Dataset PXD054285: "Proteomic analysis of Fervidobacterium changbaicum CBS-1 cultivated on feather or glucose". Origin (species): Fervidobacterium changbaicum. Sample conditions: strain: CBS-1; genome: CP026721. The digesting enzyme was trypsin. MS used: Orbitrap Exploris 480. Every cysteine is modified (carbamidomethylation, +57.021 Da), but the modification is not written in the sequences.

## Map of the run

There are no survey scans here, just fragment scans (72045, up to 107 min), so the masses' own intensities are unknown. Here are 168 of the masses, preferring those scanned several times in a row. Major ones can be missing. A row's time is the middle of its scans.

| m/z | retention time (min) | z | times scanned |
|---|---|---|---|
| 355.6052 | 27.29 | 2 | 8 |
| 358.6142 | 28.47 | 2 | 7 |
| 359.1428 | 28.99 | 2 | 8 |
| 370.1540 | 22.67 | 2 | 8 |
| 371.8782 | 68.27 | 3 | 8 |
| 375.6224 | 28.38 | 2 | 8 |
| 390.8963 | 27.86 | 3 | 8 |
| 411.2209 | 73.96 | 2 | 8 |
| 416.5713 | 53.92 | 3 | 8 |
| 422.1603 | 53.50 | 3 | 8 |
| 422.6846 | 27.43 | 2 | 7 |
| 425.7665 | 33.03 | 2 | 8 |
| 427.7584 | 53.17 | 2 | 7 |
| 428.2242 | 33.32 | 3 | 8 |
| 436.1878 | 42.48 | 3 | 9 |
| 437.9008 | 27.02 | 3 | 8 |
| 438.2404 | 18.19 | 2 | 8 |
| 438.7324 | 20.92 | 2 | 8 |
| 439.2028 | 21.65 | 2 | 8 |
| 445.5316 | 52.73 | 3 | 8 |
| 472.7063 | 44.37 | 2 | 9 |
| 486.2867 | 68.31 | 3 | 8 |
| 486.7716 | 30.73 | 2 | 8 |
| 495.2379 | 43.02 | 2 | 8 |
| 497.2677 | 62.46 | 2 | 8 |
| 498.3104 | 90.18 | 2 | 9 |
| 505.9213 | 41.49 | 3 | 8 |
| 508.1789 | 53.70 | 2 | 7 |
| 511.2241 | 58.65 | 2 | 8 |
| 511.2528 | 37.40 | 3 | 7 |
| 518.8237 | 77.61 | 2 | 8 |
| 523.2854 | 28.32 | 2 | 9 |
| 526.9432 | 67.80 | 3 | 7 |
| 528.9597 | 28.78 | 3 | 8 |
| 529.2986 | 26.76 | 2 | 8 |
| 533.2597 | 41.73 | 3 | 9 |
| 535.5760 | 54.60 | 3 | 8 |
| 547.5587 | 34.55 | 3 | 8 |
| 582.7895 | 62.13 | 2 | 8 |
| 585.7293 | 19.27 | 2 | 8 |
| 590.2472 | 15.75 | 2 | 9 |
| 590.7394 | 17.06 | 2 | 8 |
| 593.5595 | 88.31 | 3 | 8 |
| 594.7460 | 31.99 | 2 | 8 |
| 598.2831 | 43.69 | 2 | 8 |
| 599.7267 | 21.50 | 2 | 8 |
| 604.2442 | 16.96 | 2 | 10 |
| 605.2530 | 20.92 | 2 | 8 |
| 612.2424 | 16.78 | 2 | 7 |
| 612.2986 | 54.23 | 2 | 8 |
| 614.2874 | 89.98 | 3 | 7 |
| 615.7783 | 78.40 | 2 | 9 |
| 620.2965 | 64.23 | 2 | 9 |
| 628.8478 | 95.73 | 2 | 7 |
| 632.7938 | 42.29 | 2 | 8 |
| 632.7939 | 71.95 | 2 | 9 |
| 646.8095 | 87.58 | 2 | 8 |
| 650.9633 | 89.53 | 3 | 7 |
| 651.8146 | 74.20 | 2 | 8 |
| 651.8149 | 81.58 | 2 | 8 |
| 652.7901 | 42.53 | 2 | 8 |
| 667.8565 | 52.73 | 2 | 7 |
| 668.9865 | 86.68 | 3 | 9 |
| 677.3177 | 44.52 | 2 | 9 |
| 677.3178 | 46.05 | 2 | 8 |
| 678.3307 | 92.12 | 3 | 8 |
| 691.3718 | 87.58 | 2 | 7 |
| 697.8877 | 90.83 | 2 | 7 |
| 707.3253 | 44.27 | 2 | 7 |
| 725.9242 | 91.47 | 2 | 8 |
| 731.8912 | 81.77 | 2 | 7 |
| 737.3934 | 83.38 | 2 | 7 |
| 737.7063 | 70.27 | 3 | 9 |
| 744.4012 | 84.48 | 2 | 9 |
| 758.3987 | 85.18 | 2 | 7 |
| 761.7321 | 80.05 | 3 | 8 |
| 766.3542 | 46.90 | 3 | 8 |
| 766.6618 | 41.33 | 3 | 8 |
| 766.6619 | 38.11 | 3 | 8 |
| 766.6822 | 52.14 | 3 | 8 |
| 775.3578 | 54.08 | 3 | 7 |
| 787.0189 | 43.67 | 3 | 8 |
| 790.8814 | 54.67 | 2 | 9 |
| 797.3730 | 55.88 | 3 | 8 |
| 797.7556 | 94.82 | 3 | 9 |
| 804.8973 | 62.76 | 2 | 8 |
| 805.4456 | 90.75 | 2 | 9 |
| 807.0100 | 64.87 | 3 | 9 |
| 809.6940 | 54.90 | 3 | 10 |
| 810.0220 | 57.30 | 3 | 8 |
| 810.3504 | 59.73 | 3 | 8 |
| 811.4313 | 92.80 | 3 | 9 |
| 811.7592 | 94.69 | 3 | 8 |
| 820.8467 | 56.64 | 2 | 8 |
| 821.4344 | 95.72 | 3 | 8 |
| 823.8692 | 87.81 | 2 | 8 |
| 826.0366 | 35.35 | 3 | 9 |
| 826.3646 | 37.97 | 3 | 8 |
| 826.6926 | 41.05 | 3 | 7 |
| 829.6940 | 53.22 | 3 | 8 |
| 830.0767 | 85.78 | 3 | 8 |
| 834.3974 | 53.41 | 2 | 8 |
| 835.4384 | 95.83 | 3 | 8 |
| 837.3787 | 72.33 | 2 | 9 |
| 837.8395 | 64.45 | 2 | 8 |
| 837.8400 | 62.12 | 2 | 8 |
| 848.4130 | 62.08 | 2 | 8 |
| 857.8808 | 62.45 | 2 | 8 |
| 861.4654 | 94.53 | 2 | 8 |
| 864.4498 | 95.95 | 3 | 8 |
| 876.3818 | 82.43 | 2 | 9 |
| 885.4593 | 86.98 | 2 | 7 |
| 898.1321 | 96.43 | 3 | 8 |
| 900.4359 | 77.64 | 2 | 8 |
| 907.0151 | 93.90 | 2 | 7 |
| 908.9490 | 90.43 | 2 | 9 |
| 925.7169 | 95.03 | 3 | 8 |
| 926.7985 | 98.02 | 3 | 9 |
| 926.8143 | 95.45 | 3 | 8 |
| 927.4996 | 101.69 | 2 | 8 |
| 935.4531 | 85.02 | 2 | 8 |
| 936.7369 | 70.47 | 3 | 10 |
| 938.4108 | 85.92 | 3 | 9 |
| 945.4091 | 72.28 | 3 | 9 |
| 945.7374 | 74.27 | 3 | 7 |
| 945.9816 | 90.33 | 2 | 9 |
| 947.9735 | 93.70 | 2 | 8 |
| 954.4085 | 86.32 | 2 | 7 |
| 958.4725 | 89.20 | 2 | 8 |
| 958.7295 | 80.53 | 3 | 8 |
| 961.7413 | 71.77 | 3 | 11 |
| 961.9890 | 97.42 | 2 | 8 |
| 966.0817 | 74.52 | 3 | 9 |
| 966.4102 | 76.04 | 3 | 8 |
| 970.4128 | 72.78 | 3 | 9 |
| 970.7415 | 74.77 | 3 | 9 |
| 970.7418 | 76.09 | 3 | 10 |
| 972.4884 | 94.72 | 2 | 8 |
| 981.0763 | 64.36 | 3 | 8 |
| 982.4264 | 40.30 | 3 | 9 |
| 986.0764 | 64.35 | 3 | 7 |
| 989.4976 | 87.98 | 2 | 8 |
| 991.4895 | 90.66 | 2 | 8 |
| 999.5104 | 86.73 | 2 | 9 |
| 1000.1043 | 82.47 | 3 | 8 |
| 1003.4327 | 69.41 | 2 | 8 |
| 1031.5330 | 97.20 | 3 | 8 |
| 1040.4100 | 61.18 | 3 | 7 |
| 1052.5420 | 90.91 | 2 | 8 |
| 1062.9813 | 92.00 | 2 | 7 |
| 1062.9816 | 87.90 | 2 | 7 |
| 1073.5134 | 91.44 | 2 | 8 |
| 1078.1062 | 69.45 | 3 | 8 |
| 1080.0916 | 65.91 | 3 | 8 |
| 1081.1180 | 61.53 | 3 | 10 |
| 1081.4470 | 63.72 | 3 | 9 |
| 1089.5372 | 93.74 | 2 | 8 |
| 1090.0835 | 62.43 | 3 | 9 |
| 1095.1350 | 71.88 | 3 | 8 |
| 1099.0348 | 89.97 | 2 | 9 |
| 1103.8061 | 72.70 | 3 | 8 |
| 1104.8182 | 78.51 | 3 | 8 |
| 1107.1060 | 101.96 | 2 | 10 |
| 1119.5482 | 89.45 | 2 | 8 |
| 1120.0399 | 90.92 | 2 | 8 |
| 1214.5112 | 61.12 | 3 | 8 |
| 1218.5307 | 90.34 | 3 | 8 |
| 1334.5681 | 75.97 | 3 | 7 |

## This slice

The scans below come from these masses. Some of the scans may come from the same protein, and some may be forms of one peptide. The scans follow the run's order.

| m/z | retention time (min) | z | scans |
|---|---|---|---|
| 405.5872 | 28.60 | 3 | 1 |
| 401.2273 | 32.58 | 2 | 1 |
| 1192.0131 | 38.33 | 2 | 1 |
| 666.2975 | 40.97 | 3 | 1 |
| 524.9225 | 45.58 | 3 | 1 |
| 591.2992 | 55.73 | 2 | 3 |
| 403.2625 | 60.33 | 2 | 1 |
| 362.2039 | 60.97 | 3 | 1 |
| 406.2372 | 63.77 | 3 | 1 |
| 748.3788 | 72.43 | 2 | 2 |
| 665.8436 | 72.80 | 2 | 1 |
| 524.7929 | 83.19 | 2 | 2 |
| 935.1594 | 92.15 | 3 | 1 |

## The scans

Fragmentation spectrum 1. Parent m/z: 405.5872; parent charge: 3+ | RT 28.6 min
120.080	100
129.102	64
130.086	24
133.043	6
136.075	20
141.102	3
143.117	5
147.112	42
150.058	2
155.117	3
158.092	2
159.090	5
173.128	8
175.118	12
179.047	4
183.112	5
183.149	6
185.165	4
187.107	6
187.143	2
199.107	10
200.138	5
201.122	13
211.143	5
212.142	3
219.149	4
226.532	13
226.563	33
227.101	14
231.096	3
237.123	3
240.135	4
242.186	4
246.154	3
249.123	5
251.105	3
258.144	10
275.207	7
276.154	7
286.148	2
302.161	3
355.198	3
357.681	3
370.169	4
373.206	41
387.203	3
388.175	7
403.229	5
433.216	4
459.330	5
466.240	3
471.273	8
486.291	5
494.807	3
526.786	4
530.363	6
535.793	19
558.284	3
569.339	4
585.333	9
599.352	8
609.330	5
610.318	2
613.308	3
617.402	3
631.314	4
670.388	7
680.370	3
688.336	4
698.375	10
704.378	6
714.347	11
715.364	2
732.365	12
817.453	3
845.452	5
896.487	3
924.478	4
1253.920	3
Matched peaks: no assignments
Putative peptide: unidentified

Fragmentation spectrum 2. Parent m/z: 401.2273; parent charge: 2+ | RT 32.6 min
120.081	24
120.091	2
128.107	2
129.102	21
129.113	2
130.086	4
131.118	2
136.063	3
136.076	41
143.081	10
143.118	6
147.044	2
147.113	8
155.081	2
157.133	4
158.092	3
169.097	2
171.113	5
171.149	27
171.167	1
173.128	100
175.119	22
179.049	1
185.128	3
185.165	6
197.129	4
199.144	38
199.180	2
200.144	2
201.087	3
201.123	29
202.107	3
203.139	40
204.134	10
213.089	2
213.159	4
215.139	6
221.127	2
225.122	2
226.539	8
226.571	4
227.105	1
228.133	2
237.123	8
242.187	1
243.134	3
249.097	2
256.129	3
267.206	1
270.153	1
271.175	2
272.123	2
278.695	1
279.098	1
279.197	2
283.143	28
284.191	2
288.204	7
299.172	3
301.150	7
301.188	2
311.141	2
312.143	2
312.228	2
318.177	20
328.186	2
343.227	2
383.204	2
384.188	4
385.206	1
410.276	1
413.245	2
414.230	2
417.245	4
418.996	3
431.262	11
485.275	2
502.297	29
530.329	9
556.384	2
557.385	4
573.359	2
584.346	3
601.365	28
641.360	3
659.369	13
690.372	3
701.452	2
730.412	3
Matched peaks:
175.119 y1
288.204 y2
417.245 y3
530.329 y4
659.369 y5
730.412 y6
143.081 b2
272.123 b3
385.206 b4
158.092 y1-NH3
271.175 y2-NH3
641.360 y5-H2O
129.113 Imm-R
Putative peptide: AAELEIR
Match probability: 90%

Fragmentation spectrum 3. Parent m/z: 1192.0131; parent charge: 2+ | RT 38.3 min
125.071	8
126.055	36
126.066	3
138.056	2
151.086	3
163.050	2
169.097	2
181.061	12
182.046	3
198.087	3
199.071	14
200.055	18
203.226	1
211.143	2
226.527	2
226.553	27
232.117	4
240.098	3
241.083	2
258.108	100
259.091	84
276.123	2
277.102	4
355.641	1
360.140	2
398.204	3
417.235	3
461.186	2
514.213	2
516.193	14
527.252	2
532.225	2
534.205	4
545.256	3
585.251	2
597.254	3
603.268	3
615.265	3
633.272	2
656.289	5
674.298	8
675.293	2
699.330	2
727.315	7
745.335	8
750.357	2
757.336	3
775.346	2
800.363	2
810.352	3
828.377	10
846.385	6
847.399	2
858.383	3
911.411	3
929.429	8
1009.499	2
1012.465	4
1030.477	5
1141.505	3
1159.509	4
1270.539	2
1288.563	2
Matched peaks: no assignments
Putative peptide: unknown

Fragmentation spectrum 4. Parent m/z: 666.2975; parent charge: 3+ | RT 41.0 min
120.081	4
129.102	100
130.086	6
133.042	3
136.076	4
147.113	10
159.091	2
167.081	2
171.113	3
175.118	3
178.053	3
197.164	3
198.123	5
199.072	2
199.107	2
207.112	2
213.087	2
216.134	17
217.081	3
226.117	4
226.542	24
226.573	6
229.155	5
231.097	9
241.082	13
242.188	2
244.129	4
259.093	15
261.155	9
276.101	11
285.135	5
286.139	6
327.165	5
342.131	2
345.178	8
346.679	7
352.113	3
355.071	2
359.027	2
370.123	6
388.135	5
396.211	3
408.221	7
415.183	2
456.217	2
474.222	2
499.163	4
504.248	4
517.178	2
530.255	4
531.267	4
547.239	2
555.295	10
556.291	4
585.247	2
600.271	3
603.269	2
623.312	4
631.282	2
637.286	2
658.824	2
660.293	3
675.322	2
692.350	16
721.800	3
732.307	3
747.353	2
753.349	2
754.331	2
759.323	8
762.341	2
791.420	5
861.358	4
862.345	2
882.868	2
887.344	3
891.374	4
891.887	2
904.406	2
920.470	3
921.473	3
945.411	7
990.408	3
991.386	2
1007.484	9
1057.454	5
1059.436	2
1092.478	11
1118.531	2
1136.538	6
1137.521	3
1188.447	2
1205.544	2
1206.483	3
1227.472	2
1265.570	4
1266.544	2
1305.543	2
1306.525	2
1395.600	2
Matched peaks:
147.113 y1
261.155 y2
408.221 y3
555.295 y4
692.350 y5
346.679 y5 2+
791.420 y6
396.211 y6 2+
920.470 y7
1007.484 y8
504.248 y8 2+
1136.538 y9
1265.570 y10
762.341 y12 2+
891.374 y14 2+
637.286 y15 3+
216.134 b2
345.178 b3
474.222 b4
603.269 b5
732.307 b6
861.358 b7
990.408 b8
1206.483 b10
1305.543 b11
721.800 b12 2+
129.102 y1-H2O
130.086 y1-NH3
244.129 y2-NH3
675.322 y5-NH3
1118.531 y9-H2O
882.868 y14-NH3 2+
198.123 b2-H2O
199.107 b2-NH3
327.165 b3-H2O
456.217 b4-H2O
585.247 b5-H2O
1188.447 b10-H2O
660.293 p-H2O 3+
370.123 int(EEE-H2O)
388.135 int(EEE)
517.178 int(EEEE)
120.081 Imm-F
921.473 y7 isotope
Putative peptide: SKEEEEEESEVHFFNK
Match probability: 99%

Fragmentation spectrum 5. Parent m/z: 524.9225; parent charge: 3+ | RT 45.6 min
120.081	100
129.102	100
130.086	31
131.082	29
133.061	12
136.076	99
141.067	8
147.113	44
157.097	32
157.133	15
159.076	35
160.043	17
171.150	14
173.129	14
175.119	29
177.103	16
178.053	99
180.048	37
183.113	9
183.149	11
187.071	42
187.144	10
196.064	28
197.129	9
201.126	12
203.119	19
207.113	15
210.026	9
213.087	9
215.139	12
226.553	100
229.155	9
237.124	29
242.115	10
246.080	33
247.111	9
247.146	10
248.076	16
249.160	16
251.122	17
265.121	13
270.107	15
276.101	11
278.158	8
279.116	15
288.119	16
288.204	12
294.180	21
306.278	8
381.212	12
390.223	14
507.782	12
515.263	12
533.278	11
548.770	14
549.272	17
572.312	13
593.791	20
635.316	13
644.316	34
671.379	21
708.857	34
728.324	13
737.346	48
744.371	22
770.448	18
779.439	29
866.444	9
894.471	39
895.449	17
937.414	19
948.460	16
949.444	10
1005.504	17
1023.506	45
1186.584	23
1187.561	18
Matched peaks:
147.113 y1
294.180 y2
381.212 y3
779.439 y6
390.223 y6 2+
894.471 y7
1023.506 y8
1186.584 y9
593.791 y9 2+
644.316 y10 2+
737.346 y12 2+
157.097 b2
130.086 y1-NH3
1005.504 y8-H2O
635.316 y10-H2O 2+
129.102 a2
270.107 int(GET-H2O)
288.119 int(GET)
120.081 Imm-F
136.076 Imm-Y
Putative peptide: VGETYEDERISFK
Match probability: 99%

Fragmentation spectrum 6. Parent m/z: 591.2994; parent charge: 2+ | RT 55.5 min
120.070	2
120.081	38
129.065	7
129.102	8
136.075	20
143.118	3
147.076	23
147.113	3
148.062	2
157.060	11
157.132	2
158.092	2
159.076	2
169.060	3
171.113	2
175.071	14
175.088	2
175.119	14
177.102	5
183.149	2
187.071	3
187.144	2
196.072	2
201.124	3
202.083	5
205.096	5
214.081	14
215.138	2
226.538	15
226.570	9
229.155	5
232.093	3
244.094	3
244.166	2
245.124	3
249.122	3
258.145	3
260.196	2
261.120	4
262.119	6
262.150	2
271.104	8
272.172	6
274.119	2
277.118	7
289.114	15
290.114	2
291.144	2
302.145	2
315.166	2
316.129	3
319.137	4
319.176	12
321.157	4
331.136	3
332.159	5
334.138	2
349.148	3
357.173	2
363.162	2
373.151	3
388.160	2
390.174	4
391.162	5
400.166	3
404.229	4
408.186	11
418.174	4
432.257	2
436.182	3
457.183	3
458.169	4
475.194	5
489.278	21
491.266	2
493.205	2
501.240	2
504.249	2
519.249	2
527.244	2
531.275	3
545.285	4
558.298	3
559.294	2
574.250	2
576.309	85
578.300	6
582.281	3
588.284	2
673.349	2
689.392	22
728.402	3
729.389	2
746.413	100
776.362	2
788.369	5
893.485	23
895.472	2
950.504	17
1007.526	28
Matched peaks: no assignments
Putative peptide: unknown

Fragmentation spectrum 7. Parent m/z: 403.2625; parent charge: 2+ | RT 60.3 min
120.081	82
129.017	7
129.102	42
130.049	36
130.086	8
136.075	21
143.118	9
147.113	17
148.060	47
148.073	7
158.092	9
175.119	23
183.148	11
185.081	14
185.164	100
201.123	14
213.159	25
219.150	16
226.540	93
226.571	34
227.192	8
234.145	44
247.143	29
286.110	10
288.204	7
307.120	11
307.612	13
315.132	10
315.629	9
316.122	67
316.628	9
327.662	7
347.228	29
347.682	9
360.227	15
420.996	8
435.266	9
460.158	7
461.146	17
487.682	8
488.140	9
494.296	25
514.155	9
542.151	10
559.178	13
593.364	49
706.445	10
Matched peaks:
147.113 y1
234.145 y2
347.228 y3
494.296 y4
593.364 y5
706.445 y6
213.159 b2
129.102 y1-H2O
130.086 y1-NH3
185.164 a2
360.227 int(IVF)
120.081 Imm-F
Putative peptide: VIVFLSK
Match probability: 60%
Alternative assignments: VLFVLSK, probability 35%
Another sequence also explains some of the peaks.

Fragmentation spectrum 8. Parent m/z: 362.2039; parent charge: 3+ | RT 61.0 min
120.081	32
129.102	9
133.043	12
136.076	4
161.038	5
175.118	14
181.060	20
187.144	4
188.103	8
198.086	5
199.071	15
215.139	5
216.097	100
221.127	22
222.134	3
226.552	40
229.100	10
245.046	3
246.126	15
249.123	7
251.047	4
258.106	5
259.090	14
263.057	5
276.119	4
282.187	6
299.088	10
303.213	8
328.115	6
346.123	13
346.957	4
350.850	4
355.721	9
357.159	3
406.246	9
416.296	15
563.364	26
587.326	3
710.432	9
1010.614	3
Matched peaks:
175.118 y1
303.213 y2
416.296 y3
563.364 y4
282.187 y4 2+
710.432 y5
355.721 y5 2+
406.246 y6 2+
357.159 b3-H2O
133.043 a1
246.126 a2
120.081 Imm-F
Putative peptide: CLTFFLKR
Match probability: 99%

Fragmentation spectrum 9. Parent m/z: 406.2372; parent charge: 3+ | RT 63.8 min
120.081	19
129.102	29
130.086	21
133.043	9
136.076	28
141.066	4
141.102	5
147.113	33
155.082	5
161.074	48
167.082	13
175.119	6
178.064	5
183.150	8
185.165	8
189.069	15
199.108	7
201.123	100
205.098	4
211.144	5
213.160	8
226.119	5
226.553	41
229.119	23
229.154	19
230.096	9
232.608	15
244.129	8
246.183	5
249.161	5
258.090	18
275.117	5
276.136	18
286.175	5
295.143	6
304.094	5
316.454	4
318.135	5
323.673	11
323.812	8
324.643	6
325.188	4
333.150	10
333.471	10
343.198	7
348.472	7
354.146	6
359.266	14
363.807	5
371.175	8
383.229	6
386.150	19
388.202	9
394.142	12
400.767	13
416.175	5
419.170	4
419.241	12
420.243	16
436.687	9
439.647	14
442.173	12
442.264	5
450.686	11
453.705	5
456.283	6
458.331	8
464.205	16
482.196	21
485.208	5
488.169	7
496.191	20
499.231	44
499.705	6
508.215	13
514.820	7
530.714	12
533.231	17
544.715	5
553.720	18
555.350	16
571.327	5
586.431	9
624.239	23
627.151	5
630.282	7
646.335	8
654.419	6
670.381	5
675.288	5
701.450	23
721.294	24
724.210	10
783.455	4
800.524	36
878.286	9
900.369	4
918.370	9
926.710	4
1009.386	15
Matched peaks:
147.113 y1
246.183 y2
359.266 y3
458.331 y4
586.431 y5
701.450 y6
800.524 y7
400.767 y7 2+
514.820 y9 2+
189.069 b2
304.094 b3
129.102 y1-H2O
130.086 y1-NH3
229.154 y2-NH3
571.327 y10-H2O 2+
161.074 a2
343.198 int(VDK)
442.264 int(VDKV)
456.283 int(IVDK)
Putative peptide: GMDIVDKVLVK
Match probability: 99%

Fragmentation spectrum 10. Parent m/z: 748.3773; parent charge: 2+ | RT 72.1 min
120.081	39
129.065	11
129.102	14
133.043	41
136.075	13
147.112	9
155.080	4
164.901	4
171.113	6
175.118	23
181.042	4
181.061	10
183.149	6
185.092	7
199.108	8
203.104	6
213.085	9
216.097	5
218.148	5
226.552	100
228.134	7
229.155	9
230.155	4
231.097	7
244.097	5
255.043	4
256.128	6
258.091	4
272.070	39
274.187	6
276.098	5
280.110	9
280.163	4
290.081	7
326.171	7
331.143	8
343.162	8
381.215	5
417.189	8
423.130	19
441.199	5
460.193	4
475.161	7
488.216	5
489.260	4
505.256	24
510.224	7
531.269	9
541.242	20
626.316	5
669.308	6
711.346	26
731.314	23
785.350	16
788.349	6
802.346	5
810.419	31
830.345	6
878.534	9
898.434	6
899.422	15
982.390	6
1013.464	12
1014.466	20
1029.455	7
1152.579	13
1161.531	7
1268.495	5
Matched peaks:
147.112 y1
218.148 y2
381.215 y3
541.242 y4
711.346 y6
810.419 y7
1152.579 y10
231.097 b2
129.102 y1-H2O
213.085 b2-H2O
326.171 b3-H2O
441.199 b4-H2O
669.308 b6-NH3
203.104 a2
331.143 int(GIC)
343.162 int(IDN)
133.043 Imm-C(cam)
136.075 Imm-Y
Putative peptide: ETIDNIVGICYAK
Match probability: 99%

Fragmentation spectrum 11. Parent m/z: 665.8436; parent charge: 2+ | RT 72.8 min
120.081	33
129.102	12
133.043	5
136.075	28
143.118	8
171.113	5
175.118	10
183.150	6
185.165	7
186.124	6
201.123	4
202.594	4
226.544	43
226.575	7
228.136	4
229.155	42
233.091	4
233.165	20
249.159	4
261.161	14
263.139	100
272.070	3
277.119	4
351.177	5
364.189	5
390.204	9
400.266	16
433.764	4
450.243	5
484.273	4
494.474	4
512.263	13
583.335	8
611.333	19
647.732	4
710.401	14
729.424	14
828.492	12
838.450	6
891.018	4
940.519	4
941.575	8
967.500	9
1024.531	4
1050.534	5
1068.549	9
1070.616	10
Matched peaks:
263.139 y2
364.189 y3
261.161 b2
512.263 b5
611.333 b6
710.401 b7
838.450 b8
967.500 b9
1068.549 b10
1050.534 b10-H2O
233.165 a2
583.335 a6
228.136 int(VQ)
351.177 int(GGHV)
120.081 Imm-F
Putative peptide: LFGGHVVQETPF
Match probability: 99%

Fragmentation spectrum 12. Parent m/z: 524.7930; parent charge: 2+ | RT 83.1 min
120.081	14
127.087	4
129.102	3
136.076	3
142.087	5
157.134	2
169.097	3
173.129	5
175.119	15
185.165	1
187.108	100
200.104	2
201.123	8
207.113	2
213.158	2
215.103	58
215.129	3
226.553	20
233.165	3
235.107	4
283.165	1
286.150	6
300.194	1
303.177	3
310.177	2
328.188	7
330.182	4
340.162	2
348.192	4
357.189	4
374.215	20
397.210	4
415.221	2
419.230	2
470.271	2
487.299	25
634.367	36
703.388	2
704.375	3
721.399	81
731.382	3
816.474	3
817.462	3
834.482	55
Matched peaks:
175.119 y1
303.177 y2
374.215 y3
487.299 y4
634.367 y5
721.399 y6
834.482 y7
215.103 b2
328.188 b3
415.221 b4
286.150 y2-NH3
357.189 y3-NH3
470.271 y4-NH3
703.388 y6-H2O
704.375 y6-NH3
816.474 y7-H2O
817.462 y7-NH3
310.177 b3-H2O
397.210 b4-H2O
187.108 a2
300.194 a3
173.129 int(LS-CO)
185.165 int(VL-CO)
200.104 int(AQ)
201.123 int(LS)
207.113 int(SF-CO)
213.158 int(VL)
235.107 int(SF)
330.182 int(LSF-H2O)
348.192 int(LSF)
419.230 int(SFIA)
120.081 Imm-F
Putative peptide: DVLSFIAQR
Match probability: 99%

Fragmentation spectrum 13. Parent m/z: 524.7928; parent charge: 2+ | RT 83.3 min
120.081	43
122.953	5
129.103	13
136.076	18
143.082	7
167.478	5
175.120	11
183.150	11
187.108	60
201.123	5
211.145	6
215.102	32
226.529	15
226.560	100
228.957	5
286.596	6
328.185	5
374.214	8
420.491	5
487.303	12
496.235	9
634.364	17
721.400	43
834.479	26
The same precursor as scan 12 and at about the same time. Recurring here: that scan's b2, b3, y1, y3, y4, y5, y6 and y7.
Matched peaks:
175.120 y1
374.214 y3
487.303 y4
634.364 y5
721.400 y6
834.479 y7
215.102 b2
328.185 b3
187.108 a2
201.123 int(LS)
120.081 Imm-F
Putative peptide: DVLSFIAQR
Match probability: 99%

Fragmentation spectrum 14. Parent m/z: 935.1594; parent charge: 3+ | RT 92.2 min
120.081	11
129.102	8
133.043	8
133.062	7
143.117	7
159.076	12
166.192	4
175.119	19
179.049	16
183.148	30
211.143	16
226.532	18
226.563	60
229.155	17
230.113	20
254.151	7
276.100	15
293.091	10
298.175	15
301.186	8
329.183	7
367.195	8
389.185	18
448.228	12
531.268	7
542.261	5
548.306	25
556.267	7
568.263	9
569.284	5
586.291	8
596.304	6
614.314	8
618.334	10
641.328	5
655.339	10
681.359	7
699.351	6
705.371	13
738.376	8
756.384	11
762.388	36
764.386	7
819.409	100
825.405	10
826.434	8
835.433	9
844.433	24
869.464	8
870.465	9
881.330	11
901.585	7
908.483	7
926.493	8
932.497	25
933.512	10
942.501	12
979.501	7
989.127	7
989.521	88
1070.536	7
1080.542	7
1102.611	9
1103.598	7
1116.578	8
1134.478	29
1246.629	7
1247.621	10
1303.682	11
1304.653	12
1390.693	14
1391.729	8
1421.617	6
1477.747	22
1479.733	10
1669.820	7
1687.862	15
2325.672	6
Matched peaks: no assignments
Putative peptide: no peptide assigned

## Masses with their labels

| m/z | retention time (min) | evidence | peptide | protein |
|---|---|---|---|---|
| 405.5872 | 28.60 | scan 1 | unassigned | - |
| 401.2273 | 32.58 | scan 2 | AAELEIR | Tfp pilus assembly protein, ATPase PilM (A0ABX5QS41) |
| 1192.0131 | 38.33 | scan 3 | unassigned | - |
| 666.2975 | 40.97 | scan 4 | SKEEEEEESEVHFFNK | HlyC/CorC family transporter (A0ABX5QQT2) |
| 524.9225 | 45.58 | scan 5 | VGETYEDERISFK | HlyC/CorC family transporter (A0ABX5QQT2) |
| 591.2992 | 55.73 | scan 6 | unassigned | - |
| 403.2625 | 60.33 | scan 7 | VIVFLSK (uncertain) | HlyC/CorC family transporter (A0ABX5QQT2), if the peptide is right |
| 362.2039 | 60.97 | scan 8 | CLTFFLKR | Tfp pilus assembly protein, ATPase PilM (A0ABX5QS41) |
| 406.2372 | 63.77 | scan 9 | GMDIVDKVLVK | HlyC/CorC family transporter (A0ABX5QQT2) |
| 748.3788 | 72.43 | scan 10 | ETIDNIVGICYAK | HlyC/CorC family transporter (A0ABX5QQT2) |
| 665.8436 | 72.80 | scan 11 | LFGGHVVQETPF | HlyC/CorC family transporter (A0ABX5QQT2) |
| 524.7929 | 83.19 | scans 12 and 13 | DVLSFIAQR | HlyC/CorC family transporter (A0ABX5QQT2) |
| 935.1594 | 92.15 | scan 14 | unassigned | - |

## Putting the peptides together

- Scans 2 and 8: 2 peptides of Tfp pilus assembly protein, ATPase PilM (CBS1_05865, A0ABX5QS41). These scans cover residues 76-82 and 103-110 of its 306 residues.
- Scans 4, 5, 9, 10, 11, 12 and 13: 6 peptides of HlyC/CorC family transporter (CBS1_03100, A0ABX5QQT2). These scans cover residues 45-60, 157-168, 245-277 and 394-406 of its 443 residues. Scan 7 may belong here too.